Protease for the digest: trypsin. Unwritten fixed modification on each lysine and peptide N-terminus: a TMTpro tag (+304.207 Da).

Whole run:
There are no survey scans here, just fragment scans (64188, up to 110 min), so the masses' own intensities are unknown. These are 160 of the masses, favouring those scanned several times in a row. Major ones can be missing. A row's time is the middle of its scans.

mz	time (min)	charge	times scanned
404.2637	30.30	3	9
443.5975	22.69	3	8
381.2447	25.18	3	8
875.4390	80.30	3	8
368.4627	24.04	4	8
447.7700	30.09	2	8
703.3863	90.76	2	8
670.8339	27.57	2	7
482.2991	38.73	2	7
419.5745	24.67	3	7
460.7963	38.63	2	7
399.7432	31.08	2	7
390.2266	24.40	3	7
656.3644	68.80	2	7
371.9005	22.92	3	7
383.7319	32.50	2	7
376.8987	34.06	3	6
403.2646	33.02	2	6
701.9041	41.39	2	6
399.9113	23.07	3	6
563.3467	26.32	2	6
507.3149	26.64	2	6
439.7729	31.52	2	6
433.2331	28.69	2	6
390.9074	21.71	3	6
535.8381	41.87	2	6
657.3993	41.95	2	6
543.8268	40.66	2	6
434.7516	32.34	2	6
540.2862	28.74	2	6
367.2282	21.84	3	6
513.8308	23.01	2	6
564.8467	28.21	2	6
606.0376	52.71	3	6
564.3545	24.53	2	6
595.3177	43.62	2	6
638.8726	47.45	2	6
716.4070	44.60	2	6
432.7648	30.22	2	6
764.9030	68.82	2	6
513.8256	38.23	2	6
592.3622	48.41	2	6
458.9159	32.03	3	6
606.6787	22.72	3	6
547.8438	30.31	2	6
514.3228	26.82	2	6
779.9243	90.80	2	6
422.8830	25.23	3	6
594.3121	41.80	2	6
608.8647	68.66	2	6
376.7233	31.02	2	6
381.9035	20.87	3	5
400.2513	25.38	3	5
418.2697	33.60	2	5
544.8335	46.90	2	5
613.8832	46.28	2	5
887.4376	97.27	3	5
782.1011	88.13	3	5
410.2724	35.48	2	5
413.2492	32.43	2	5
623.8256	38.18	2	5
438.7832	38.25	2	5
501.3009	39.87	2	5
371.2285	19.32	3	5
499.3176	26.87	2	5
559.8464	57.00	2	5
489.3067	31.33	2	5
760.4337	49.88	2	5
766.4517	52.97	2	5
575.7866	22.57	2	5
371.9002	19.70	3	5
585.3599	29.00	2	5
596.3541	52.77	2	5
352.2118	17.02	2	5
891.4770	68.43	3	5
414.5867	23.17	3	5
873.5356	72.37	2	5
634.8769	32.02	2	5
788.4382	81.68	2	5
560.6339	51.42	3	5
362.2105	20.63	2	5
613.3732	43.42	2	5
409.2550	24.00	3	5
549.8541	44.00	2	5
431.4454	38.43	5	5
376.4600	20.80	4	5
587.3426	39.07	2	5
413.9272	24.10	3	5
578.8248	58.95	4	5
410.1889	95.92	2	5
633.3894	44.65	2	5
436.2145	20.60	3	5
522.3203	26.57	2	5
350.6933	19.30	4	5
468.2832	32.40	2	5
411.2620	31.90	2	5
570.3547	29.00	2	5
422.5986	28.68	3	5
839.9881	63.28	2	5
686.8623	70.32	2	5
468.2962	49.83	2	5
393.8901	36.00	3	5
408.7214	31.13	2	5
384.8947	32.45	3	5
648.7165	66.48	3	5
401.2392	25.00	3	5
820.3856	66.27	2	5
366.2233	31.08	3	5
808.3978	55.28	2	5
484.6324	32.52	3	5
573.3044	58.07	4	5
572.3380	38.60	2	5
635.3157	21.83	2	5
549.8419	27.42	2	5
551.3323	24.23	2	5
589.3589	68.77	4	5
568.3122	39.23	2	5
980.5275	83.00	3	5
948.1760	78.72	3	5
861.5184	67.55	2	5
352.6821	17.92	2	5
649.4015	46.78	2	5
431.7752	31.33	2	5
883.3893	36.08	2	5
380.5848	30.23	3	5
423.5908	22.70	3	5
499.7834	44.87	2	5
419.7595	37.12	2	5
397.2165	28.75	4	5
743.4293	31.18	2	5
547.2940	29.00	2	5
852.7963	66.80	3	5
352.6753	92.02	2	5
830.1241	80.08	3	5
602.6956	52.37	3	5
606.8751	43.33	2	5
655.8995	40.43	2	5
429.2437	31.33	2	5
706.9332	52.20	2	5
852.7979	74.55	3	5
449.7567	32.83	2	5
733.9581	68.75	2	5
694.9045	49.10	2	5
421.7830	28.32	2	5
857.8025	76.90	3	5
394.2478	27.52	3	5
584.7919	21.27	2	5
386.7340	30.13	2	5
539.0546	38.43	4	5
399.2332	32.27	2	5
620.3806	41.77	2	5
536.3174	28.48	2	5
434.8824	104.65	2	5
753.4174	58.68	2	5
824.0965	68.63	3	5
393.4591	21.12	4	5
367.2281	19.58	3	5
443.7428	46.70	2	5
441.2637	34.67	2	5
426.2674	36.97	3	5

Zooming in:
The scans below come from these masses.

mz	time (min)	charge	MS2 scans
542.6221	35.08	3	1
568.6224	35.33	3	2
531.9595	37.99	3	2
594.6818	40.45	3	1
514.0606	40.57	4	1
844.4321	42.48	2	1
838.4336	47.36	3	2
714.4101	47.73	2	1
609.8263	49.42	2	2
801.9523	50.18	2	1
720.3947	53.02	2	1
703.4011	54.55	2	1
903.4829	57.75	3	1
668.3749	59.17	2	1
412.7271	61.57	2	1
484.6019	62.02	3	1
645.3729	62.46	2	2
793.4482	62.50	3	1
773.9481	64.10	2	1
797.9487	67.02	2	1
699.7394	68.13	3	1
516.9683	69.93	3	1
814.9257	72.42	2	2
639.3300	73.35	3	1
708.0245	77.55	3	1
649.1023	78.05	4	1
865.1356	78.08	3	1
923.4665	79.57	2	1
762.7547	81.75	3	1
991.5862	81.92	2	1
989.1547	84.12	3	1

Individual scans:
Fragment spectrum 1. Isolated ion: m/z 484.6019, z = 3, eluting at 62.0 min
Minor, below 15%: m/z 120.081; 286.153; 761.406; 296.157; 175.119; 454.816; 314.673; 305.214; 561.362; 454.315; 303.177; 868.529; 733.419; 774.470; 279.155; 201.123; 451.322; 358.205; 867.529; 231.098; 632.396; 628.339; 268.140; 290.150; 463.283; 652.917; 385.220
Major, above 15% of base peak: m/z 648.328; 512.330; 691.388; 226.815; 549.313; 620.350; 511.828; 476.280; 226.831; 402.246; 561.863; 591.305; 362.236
Putative IDs:
1. GNDGIAAFVQR [0.99]
Matched peaks: 120.081 immonium F | 175.119 y1 | 286.153 y2-NH3 | 290.150 internal AAF | 303.177 y2 | 305.214 whole tag | 362.236 b1 | 385.220 y3-NH3 | 402.246 y3 | 476.280 b2 | 549.313 y4 | 591.305 b3 | 620.350 y5 | 648.328 b4 | 691.388 y6 | 733.419 a5 | 761.406 b5

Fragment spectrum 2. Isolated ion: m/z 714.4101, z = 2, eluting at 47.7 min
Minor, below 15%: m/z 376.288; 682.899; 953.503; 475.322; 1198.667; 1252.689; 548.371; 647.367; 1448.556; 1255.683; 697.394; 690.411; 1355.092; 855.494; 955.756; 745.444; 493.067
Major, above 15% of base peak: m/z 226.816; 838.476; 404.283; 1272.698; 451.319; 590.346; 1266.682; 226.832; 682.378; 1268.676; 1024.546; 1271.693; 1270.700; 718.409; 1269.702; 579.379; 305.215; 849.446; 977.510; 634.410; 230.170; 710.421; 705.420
Putative IDs:
1. VADGAMQK [0.99]
Matched peaks: 305.215 whole tag | 376.288 a1 | 404.283 b1 | 451.319 y1 | 475.322 b2 | 579.379 y2 | 590.346 b3 | 647.367 b4 | 690.411 a5 | 710.421 y3 | 718.409 b5 | 838.476 y5 | 849.446 b6 | 953.503 y6 | 977.510 b7 | 1024.546 y7

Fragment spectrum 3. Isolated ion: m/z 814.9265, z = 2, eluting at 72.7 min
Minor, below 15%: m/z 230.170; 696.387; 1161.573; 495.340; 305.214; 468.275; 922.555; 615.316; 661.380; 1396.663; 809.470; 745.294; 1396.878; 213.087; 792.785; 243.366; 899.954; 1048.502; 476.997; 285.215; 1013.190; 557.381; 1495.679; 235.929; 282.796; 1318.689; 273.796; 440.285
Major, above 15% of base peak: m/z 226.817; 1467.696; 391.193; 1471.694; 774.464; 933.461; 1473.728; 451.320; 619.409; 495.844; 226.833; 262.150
Putative IDs:
1. YLDLISNDESR [0.99]
Matched peaks: 262.150 y2 | 305.214 whole tag | 391.193 y3 | 440.285 a1 | 468.275 b1 | 696.387 b3 | 809.470 b4 | 922.555 b5 | 933.461 y8 | 1161.573 y10

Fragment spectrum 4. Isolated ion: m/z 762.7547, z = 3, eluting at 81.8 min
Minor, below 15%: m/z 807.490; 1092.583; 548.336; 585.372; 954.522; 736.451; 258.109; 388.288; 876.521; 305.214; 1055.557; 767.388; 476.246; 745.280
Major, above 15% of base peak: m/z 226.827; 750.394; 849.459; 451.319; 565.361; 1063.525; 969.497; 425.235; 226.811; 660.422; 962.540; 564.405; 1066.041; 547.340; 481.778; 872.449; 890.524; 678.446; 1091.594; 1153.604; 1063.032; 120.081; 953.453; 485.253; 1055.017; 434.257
Putative IDs:
1. GASTEVLEQIM[Oxidation]ELNK [0.99]
Matched peaks: 305.214 whole tag | 451.319 y1 | 548.336 y2-NH3 | 565.361 y2 | 678.446 y3 | 750.394 b5 | 807.490 y4 | 849.459 b6 | 890.524 y5-CH4SO | 954.522 y5 | 962.540 b7 | 1091.594 b8

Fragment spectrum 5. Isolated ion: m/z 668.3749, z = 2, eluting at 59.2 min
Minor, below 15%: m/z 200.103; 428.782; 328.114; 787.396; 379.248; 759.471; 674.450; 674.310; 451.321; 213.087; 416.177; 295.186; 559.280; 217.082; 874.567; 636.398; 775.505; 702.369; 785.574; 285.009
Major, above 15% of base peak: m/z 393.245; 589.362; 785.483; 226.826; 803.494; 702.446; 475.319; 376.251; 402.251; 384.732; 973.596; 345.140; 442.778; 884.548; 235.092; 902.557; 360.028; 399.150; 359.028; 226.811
Putative IDs:
1. AVNLTVAQTD [0.99]
Matched peaks: 200.103 internal AQ | 217.082 y2-H2O | 235.092 y2 | 345.140 y3-H2O | 376.251 b1 | 416.177 y4-H2O | 475.319 b2 | 589.362 b3 | 674.450 a4 | 702.446 b4 | 785.483 b5-H2O | 803.494 b5 | 874.567 a6 | 884.548 b6-H2O | 902.557 b6 | 973.596 b7

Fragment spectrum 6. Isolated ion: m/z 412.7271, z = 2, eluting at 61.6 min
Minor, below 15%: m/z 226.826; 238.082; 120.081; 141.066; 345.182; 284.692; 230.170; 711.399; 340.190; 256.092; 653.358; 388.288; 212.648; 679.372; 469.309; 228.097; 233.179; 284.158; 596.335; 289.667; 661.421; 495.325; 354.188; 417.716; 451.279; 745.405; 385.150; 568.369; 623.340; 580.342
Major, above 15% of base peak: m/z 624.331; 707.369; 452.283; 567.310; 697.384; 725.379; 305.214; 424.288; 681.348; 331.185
Putative IDs: not identified

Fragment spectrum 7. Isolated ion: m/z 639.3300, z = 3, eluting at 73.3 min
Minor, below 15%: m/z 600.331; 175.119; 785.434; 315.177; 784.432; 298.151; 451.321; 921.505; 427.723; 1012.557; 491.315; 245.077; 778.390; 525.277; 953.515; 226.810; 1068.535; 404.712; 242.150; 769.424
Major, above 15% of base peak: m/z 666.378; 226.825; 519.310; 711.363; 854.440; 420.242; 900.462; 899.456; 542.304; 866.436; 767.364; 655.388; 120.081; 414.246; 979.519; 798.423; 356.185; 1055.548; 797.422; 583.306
Putative IDs: unknown

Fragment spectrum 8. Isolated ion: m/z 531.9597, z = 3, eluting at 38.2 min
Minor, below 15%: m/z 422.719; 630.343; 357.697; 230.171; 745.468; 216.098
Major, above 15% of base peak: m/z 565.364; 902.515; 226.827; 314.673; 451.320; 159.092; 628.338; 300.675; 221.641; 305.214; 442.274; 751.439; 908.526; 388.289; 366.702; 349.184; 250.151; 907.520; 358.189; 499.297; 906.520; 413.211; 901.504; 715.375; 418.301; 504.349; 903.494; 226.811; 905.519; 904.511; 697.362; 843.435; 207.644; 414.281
Putative IDs:
1. HGESQWNK [0.99]
Matched peaks: 159.092 immonium W | 216.098 internal SQ | 221.641 b1(2+) | 250.151 b2(2+) | 305.214 whole tag | 314.673 b3(2+) | 349.184 b4-H2O(2+) | 358.189 b4(2+) | 413.211 b5-H2O(2+) | 414.281 a1 | 442.274 b1 | 451.320 y1 | 499.297 b2 | 565.364 y2 | 628.338 b3 | 697.362 b4-H2O | 715.375 b4 | 751.439 y3 | 843.435 b5

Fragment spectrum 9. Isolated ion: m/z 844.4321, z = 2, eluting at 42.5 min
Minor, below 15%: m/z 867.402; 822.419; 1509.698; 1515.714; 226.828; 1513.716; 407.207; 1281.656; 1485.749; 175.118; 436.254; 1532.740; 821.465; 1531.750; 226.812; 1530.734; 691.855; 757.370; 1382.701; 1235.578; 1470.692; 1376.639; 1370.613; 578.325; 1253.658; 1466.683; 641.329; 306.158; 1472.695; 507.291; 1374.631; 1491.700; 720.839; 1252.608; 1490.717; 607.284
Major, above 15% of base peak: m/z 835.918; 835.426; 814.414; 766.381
Putative IDs:
1. MAASRPYAETMR [0.99]
Matched peaks: 175.118 y1 | 306.158 y2 | 407.207 y3 | 436.254 b1 | 507.291 b2 | 578.325 b3 | 607.284 y5 | 641.329 b9(2+) | 691.855 b10(2+) | 757.370 b11(2+) | 821.465 b5 | 835.426 parent-H2O(2+) | 835.918 parent-NH3(2+) | 867.402 y7 | 1235.578 y11-NH3 | 1252.608 y11 | 1253.658 a9 | 1281.656 b9 | 1382.701 b10

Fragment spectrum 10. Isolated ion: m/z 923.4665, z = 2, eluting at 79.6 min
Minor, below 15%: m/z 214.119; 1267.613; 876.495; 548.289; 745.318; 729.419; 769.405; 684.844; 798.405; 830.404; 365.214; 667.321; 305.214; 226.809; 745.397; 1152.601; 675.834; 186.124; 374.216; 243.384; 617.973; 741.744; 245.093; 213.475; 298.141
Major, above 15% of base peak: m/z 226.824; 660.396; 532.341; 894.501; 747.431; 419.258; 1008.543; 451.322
Putative IDs:
1. NIQSFNSGDTVNVF [0.99]
Matched peaks: 305.214 whole tag | 419.258 b1 | 532.341 b2 | 660.396 b3 | 729.419 b4-H2O | 747.431 b4 | 876.495 b5-H2O | 894.501 b5 | 1008.543 b6 | 1152.601 b8 | 1267.613 b9

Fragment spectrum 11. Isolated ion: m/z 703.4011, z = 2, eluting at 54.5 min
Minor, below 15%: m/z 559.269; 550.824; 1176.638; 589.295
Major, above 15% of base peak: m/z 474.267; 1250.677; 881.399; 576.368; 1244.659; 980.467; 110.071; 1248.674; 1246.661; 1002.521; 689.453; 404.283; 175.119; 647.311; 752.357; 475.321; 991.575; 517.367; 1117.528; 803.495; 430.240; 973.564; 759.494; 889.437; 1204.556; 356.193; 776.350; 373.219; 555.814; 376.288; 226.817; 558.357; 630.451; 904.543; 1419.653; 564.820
Putative IDs:
1. VLIEASGQER [0.99]
Matched peaks: 175.119 y1 | 376.288 a1 | 404.283 b1 | 517.367 b2 | 630.451 b3 | 647.311 y6 | 759.494 b4 | 776.350 y7 | 889.437 y8 | 1002.521 y9
Probably mixed in: GITINTSHVEYDTPTR/3 at m/z 703.37, with 373.219 y3 | 474.267 y4 | 475.321 b2 | 576.368 b3 | 589.295 y5 | 689.453 b4 | 752.357 y6 | 803.495 b5 | 881.399 y7 | 904.543 b6 | 980.467 y8 | 991.575 b7 | 1117.528 y9 | 1204.556 y10 | 1419.653 y12

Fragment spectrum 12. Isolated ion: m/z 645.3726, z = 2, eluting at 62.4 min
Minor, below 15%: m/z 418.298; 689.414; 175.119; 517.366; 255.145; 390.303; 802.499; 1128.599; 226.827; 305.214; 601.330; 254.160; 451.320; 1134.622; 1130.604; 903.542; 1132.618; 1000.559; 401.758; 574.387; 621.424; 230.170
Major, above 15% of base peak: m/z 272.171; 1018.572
Putative IDs:
1. IVGDLTDPR [0.99]
Matched peaks: 175.119 y1 | 254.160 y2-H2O | 255.145 y2-NH3 | 272.171 y2 | 305.214 whole tag | 390.303 a1 | 418.298 b1 | 517.366 b2 | 574.387 b3 | 601.330 y5 | 689.414 b4 | 802.499 b5 | 903.542 b6 | 1000.559 b7-H2O | 1018.572 b7

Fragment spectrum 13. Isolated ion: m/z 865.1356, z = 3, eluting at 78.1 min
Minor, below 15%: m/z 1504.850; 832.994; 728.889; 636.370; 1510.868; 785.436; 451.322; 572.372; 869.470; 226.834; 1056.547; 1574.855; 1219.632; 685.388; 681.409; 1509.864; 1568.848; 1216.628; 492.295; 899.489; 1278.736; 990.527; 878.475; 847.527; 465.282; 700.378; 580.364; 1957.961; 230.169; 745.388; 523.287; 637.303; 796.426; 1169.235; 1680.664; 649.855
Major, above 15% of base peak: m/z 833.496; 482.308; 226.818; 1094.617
Putative IDs:
1. MKDEWTGLVEQADPPIR [0.90]
Matched peaks: 465.282 y4-NH3 | 482.308 y4 | 492.295 b3(2+) | 649.855 b5(2+) | 700.378 b6(2+) | 728.889 b7(2+) | 785.436 b8(2+) | 796.426 y7 | 899.489 b10(2+) | 990.527 b12-NH3(2+) | 1056.547 b13(2+) | 1094.617 b4-H2O

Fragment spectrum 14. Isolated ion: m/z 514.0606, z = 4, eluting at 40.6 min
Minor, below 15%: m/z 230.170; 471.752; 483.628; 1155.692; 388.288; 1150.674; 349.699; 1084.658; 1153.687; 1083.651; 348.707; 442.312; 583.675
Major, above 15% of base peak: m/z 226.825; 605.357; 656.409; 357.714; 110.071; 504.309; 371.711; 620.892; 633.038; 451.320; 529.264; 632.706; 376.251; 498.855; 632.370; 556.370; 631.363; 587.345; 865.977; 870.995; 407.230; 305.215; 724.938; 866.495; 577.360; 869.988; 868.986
Putative IDs:
1. AQTHAEDLKK [0.99]
Matched peaks: 110.071 immonium H | 305.215 whole tag | 371.711 b4(2+) | 376.251 b1 | 407.230 b5(2+) | 442.312 y2(2+) | 451.320 y1 | 471.752 b6(2+) | 483.628 y7(3+) | 498.855 y3(2+) | 504.309 b2 | 529.264 b7(2+) | 556.370 y4(2+) | 577.360 a3 | 587.345 b3-H2O | 605.357 b3 | 620.892 y5(2+) | 656.409 y6(2+) | 724.938 y7(2+)

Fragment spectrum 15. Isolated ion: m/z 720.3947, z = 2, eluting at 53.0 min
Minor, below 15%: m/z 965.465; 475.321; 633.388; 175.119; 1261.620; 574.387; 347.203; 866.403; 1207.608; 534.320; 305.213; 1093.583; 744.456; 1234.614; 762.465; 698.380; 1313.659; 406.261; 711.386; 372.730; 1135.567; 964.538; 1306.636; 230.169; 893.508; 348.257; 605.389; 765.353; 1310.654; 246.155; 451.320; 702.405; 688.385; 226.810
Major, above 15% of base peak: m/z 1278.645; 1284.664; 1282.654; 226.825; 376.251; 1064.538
Putative IDs:
1. AVVTSMAETAR [0.99]
Matched peaks: 175.119 y1 | 246.155 y2 | 305.213 whole tag | 347.203 y3 | 348.257 a1 | 376.251 b1 | 475.321 b2 | 574.387 b3 | 711.386 parent-H2O(2+) | 744.456 b5-H2O | 762.465 b5 | 765.353 y7 | 866.403 y8 | 893.508 b6 | 964.538 b7 | 965.465 y9 | 1064.538 y10 | 1093.583 b8

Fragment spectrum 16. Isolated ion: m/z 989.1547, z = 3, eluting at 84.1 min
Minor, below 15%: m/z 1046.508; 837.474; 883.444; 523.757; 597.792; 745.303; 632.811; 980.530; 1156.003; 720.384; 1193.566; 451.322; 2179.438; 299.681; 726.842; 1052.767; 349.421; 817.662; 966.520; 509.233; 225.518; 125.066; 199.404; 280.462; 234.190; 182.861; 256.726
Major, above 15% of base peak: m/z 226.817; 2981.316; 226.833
Putative IDs:
1. TQADYYFAMGEAYALEGNSQK [0.90]
Matched peaks: 451.322 y1 | 720.384 b4 | 837.474 y5 | 883.444 b5 | 966.520 y6 | 1046.508 b6 | 1193.566 b7

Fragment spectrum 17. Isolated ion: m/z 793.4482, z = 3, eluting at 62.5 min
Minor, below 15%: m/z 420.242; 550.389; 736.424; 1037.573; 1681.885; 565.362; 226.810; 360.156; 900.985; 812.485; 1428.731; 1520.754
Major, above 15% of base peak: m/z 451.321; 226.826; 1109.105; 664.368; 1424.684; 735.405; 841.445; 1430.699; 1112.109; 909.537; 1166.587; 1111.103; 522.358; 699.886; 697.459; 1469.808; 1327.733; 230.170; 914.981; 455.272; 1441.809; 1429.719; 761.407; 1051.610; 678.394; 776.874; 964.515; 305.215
Putative IDs:
1. SANRPPVVSDAAPDFVK [0.90]
Matched peaks: 305.215 whole tag | 360.156 internal PDF | 451.321 y1 | 455.272 y5(2+) | 550.389 y2 | 664.368 b10(2+) | 697.459 y3 | 699.886 b11(2+) | 735.405 b12(2+) | 812.485 y4 | 841.445 b14(2+) | 909.537 y5 | 914.981 b15(2+) | 964.515 b16(2+) | 1051.610 y7 | 1327.733 b10 | 1441.809 a12 | 1469.808 b12 | 1681.885 b14

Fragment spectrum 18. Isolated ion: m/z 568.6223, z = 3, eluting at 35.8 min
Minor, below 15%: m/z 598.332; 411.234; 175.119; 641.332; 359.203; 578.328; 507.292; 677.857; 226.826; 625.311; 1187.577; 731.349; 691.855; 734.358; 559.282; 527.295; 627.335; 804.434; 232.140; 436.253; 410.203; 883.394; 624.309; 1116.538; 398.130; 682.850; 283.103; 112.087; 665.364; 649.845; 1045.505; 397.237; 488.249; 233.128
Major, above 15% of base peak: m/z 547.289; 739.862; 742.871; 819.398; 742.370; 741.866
Relative to scan 9, this peptide measures about 16.00 Da heavier. Recurring here: scan 9's b1, b2, b3, b9(2+), b10(2+) and y1. Moved by the same mass: scan 9's y7 to 883.394.
Putative IDs:
1. MAASRPYAETM[Oxidation]R [0.99]
Matched peaks: 112.087 immonium R-NH3 | 175.119 y1 | 359.203 y3-CH4SO | 411.234 b5(2+) | 436.253 b1 | 488.249 y4-CH4SO | 507.292 b2 | 547.289 parent-CH4SO(3+) | 559.282 y5-CH4SO | 578.328 b3 | 641.332 b9(2+) | 665.364 b4 | 682.850 b10-H2O(2+) | 691.855 b10(2+) | 804.434 b5-NH3 | 819.398 y7-CH4SO | 883.394 y7

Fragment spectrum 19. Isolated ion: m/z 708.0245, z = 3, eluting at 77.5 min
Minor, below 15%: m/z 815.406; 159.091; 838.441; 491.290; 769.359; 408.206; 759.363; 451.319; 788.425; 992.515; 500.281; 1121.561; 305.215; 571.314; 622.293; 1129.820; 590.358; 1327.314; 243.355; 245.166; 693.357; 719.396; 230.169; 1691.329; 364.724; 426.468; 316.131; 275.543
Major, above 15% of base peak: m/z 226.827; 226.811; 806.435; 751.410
Putative IDs:
1. WVESWEVSPM[Oxidation]APVER [0.99]
Matched peaks: 159.091 immonium W | 305.215 whole tag | 316.131 internal PM[Oxidation]A | 408.206 y7(2+) | 491.290 b1 | 500.281 y4 | 571.314 y5 | 590.358 b2 | 719.396 b3 | 751.410 y7-CH4SO | 788.425 b4-H2O | 806.435 b4 | 815.406 y7 | 838.441 y8-CH4SO | 992.515 b5 | 1121.561 b6

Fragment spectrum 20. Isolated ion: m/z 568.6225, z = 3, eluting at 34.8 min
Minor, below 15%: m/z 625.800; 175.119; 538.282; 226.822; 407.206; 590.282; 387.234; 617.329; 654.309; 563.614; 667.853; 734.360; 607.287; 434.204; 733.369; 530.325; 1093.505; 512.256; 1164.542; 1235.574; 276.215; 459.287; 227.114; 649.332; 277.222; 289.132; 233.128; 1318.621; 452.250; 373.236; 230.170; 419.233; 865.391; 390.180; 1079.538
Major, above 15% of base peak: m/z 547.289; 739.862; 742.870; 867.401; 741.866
Against scan 9, this peptide measures about 16.00 Da heavier. The peaks in common include scan 9's y1, y3, y5 and y7. Shifted by that mass, divided by the ion's charge: scan 9's b1 to 452.250, b9(2+) to 649.332.
Putative IDs:
1. M[Oxidation]AASRPYAETMR [0.99]
Matched peaks: 175.119 y1 | 289.132 y2-NH3 | 390.180 y3-NH3 | 407.206 y3 | 419.233 b5(2+) | 434.204 y7(2+) | 452.250 b1 | 459.287 b2-CH4SO | 512.256 y8(2+) | 530.325 b3-CH4SO | 547.289 parent-CH4SO(3+) | 607.287 y5 | 649.332 b9(2+) | 867.401 y7 | 1093.505 y9-NH3 | 1164.542 y10-NH3 | 1235.574 y11-NH3

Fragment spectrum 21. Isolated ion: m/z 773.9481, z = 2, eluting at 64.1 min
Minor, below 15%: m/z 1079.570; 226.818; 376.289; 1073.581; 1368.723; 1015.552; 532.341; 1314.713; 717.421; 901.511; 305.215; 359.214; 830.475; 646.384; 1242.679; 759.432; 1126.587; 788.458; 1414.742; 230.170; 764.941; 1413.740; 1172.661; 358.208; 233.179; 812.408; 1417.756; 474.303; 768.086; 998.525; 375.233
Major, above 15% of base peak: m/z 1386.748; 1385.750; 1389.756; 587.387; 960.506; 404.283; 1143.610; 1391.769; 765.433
Putative IDs:
1. VQNAAGDIVSLR [0.99]
Matched peaks: 305.215 whole tag | 358.208 y3-NH3 | 375.233 y3 | 376.289 a1 | 404.283 b1 | 474.303 y4 | 532.341 b2 | 587.387 y5 | 646.384 b3 | 717.421 b4 | 759.432 y7 | 764.941 parent-H2O(2+) | 765.433 parent-NH3(2+) | 788.458 b5 | 830.475 y8 | 901.511 y9 | 960.506 b7 | 998.525 y10-NH3 | 1015.552 y10 | 1073.581 b8 | 1126.587 y11-NH3 | 1143.610 y11 | 1172.661 b9

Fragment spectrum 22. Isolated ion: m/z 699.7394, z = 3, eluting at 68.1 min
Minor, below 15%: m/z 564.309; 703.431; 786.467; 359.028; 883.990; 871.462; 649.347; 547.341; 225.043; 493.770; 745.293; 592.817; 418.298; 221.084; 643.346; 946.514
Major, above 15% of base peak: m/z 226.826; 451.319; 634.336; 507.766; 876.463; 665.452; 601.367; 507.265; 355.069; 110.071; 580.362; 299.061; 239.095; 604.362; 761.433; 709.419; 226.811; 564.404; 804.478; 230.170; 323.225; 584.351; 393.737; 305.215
Putative IDs:
1. LQ[Deamidated]VDAGGTATNVTLK [0.99]
Matched peaks: 305.215 whole tag | 418.298 b1 | 451.319 y1 | 547.341 b2 | 564.404 y2 | 665.452 y3 | 761.433 b4 | 946.514 b7

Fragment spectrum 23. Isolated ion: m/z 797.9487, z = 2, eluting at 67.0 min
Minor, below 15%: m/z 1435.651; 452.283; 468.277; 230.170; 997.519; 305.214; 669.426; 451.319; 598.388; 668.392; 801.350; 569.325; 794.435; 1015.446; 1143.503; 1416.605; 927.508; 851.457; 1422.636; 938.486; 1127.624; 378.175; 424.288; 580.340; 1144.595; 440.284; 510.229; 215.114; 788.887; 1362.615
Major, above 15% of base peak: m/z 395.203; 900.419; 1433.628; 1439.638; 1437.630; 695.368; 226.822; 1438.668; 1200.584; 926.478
Putative IDs:
1. YTVEEAFK [0.99]
Matched peaks: 305.214 whole tag | 440.284 a1 | 451.319 y1 | 468.277 b1 | 569.325 b2 | 598.388 y2 | 668.392 b3 | 669.426 y3 | 926.478 b5 | 927.508 y5 | 997.519 b6 | 1127.624 y7
Probably mixed in: FQDVGSFDYGR/2 at m/z 797.89, with 395.203 y3 | 510.229 y4 | 580.340 b2 | 695.368 b3 | 794.435 b4 | 801.350 y7 | 851.457 b5 | 900.419 y8 | 938.486 b6 | 1015.446 y9 | 1143.503 y10 | 1200.584 b8

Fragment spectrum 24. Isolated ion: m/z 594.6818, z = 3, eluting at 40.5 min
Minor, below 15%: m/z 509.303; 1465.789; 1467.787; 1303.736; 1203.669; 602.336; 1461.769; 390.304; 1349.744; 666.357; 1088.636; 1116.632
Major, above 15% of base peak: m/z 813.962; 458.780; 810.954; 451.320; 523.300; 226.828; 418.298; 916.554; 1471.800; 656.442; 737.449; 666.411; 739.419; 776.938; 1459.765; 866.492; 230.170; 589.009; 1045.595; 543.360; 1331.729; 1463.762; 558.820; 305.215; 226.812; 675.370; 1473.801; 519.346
Putative IDs:
1. RVIQDEASQK [0.98]
Matched peaks: 305.215 whole tag | 451.320 y1 | 458.780 b5(2+) | 523.300 b6(2+) | 543.360 b2-NH3 | 558.820 b7(2+) | 589.009 parent-NH3(3+) | 602.336 b8(2+) | 656.442 b3-NH3 | 666.411 y3 | 737.449 y4 | 866.492 y5 | 916.554 b5 | 1045.595 b6 | 1088.636 a7 | 1116.632 b7 | 1203.669 b8 | 1303.736 a9 | 1331.729 b9

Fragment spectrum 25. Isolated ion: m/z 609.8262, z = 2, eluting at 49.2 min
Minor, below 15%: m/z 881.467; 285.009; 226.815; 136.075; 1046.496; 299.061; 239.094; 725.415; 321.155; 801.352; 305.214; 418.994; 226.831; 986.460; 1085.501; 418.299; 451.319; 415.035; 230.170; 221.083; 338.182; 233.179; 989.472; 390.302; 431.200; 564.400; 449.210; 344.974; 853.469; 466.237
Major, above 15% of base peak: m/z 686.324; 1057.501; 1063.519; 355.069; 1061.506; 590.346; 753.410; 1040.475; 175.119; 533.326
Putative IDs:
1. LDGYQYR [0.99]
Matched peaks: 136.075 immonium Y | 175.119 y1 | 305.214 whole tag | 321.155 y2-NH3 | 338.182 y2 | 390.302 a1 | 418.299 b1 | 449.210 y3-NH3 | 466.237 y3 | 533.326 b2 | 590.346 b3 | 686.324 y5 | 725.415 a4 | 753.410 b4 | 801.352 y6 | 853.469 a5 | 881.467 b5

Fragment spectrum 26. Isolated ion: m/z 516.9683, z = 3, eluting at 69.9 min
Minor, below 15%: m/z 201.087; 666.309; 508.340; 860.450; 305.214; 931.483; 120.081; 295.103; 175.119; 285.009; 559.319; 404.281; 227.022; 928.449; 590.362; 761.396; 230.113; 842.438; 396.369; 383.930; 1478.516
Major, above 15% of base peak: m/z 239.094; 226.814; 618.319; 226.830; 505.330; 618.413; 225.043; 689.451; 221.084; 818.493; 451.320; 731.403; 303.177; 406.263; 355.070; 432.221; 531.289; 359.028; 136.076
Putative IDs:
1. TVLAELSVEQR [0.99]
Matched peaks: 175.119 y1 | 201.087 internal AE | 303.177 y2 | 305.214 whole tag | 406.263 b1 | 432.221 y3 | 505.330 b2 | 531.289 y4 | 618.319 y5 | 618.413 b3 | 689.451 b4 | 731.403 y6 | 818.493 b5 | 842.438 y7-H2O | 860.450 y7 | 931.483 y8

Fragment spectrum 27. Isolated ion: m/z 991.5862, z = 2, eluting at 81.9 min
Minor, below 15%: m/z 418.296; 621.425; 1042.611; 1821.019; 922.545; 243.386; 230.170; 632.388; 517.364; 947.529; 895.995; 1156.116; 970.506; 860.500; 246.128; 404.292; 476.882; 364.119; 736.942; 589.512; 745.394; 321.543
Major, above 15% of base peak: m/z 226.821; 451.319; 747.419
Putative IDs:
1. IVDDISITEAAVK [0.99]
Matched peaks: 418.296 b1 | 451.319 y1 | 517.364 b2 | 621.425 y3 | 632.388 b3 | 747.419 b4 | 860.500 b5 | 922.545 y6 | 947.529 b6 | 1042.611 b7-H2O

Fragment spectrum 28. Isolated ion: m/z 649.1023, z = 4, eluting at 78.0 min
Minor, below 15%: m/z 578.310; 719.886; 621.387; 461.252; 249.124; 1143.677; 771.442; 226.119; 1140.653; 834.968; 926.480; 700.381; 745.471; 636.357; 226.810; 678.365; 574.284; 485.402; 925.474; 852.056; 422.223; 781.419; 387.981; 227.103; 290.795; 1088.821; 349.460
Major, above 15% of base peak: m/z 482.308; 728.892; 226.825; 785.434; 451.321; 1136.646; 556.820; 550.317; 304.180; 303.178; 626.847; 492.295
The same neutral mass as scan 13, at another charge and at about the same time. Recurring here: scan 13's b3(2+), b6(2+), b7(2+), b8(2+) and y4.
Putative IDs:
1. MKDEWTGLVEQADPPIR [0.90]
Matched peaks: 482.308 y4 | 492.295 b3(2+) | 556.820 b4(2+) | 700.381 b6(2+) | 719.886 b7-H2O(2+) | 728.892 b7(2+) | 785.434 b8(2+) | 834.968 b9(2+) | 925.474 y8

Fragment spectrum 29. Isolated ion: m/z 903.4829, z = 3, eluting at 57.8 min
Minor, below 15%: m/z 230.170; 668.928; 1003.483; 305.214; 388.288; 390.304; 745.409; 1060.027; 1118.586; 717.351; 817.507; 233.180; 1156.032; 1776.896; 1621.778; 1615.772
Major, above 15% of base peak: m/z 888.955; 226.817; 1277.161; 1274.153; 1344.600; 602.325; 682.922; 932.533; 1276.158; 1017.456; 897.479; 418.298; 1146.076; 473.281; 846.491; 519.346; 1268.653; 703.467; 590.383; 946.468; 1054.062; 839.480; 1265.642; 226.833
Putative IDs:
1. LTAINDKPTEGNEDEALNR [0.99]
Matched peaks: 305.214 whole tag | 390.304 a1 | 418.298 b1 | 473.281 y4 | 519.346 b2 | 590.383 b3 | 602.325 y5 | 682.922 b7(2+) | 703.467 b4 | 717.351 y6 | 817.507 b5 | 846.491 b10(2+) | 888.955 y13(2+) | 897.479 parent-H2O(3+) | 932.533 b6 | 946.468 y14(2+) | 1003.483 y15(2+) | 1017.456 y9 | 1054.062 b14(2+) | 1060.027 y16(2+) | 1118.586 b15(2+) | 1146.076 y18(2+) | 1344.600 y12 | 1776.896 y13

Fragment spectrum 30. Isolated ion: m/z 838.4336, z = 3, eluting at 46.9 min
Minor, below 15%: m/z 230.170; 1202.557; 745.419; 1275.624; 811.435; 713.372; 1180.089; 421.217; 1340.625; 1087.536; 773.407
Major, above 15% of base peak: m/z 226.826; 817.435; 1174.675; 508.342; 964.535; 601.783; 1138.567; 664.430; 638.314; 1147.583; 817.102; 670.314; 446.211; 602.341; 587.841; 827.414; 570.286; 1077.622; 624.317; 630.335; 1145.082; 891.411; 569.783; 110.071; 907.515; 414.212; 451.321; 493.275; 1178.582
Putative IDs:
1. GMHM[Oxidation]NPVDHPLGGGEGVGK [0.99]
Matched peaks: 110.071 immonium H | 446.211 b5(2+) | 451.321 y1 | 493.275 b2 | 508.342 y2 | 587.841 y10(2+) | 601.783 b8(2+) | 602.341 a3 | 630.335 b3 | 664.430 y4 | 670.314 b9(2+) | 713.372 b4-CH4SO | 817.102 parent-CH4SO(3+) | 827.414 b5-CH4SO | 891.411 b5 | 907.515 y7 | 964.535 y8 | 1077.622 y9 | 1087.536 b7 | 1138.567 b8-CH4SO | 1174.675 y10 | 1202.557 b8 | 1275.624 b9-CH4SO

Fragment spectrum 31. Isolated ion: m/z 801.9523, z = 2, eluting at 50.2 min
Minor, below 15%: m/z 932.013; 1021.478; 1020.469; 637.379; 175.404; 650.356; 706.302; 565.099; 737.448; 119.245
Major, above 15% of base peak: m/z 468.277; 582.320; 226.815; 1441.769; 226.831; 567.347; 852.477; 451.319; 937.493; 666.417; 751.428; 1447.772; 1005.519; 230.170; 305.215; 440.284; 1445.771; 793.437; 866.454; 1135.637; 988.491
Putative IDs:
1. YVVADNGEK [0.99]
Matched peaks: 305.215 whole tag | 440.284 a1 | 451.319 y1 | 468.277 b1 | 567.347 b2 | 637.379 y3 | 666.417 b3 | 737.448 b4 | 751.428 y4 | 793.437 parent-NH3(2+) | 852.477 b5 | 866.454 y5 | 937.493 y6 | 1005.519 b7-H2O | 1135.637 y8

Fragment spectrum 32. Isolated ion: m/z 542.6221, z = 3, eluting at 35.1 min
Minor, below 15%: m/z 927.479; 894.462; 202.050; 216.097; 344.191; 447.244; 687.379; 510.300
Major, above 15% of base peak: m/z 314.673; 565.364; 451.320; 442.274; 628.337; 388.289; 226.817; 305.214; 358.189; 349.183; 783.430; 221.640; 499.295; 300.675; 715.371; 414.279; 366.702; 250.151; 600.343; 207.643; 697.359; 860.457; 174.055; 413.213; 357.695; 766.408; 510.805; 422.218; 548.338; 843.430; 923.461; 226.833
Against scan 8, this peptide measures about 31.99 Da heavier. The peaks in common include scan 8's b2(2+), b3, b3(2+), b4, b4(2+), b5, y1 and y2. Shifted by that mass: that scan's y3 to 783.430.
Putative IDs:
1. HGESQW[Dioxidation]NK [0.90]
Matched peaks: 216.097 internal SQ | 221.640 b1(2+) | 250.151 b2(2+) | 305.214 whole tag | 314.673 b3(2+) | 349.183 b4-H2O(2+) | 358.189 b4(2+) | 413.213 b5-H2O(2+) | 414.279 a1 | 422.218 b5(2+) | 442.274 b1 | 451.320 y1 | 499.295 b2 | 548.338 y2-NH3 | 565.364 y2 | 600.343 a3 | 628.337 b3 | 687.379 a4 | 697.359 b4-H2O | 715.371 b4 | 766.408 y3-NH3 | 783.430 y3 | 843.430 b5 | 894.462 y4-NH3

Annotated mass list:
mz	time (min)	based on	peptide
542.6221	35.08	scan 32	HGESQW[Dioxidation]NK
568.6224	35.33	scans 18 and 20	M[Oxidation]AASRPYAETMR
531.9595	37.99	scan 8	HGESQWNK
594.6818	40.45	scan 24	RVIQDEASQK
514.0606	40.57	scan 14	AQTHAEDLKK
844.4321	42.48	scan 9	MAASRPYAETMR
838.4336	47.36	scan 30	GMHM[Oxidation]NPVDHPLGGGEGVGK
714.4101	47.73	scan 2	VADGAMQK
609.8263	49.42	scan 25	LDGYQYR
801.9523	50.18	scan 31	YVVADNGEK
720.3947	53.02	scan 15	AVVTSMAETAR
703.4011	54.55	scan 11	VLIEASGQER
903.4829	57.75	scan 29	LTAINDKPTEGNEDEALNR
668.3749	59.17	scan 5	AVNLTVAQTD
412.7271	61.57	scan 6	unlabelled
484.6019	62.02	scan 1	GNDGIAAFVQR
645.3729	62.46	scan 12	IVGDLTDPR
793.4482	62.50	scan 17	SANRPPVVSDAAPDFVK
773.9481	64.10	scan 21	VQNAAGDIVSLR
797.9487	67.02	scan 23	YTVEEAFK
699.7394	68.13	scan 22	LQ[Deamidated]VDAGGTATNVTLK
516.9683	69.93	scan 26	TVLAELSVEQR
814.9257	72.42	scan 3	YLDLISNDESR
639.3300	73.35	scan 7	unlabelled
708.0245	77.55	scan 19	WVESWEVSPM[Oxidation]APVER
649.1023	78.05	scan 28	MKDEWTGLVEQADPPIR
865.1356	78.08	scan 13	MKDEWTGLVEQADPPIR
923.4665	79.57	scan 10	NIQSFNSGDTVNVF
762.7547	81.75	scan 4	GASTEVLEQIM[Oxidation]ELNK
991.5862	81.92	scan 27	IVDDISITEAAVK
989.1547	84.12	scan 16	TQADYYFAMGEAYALEGNSQK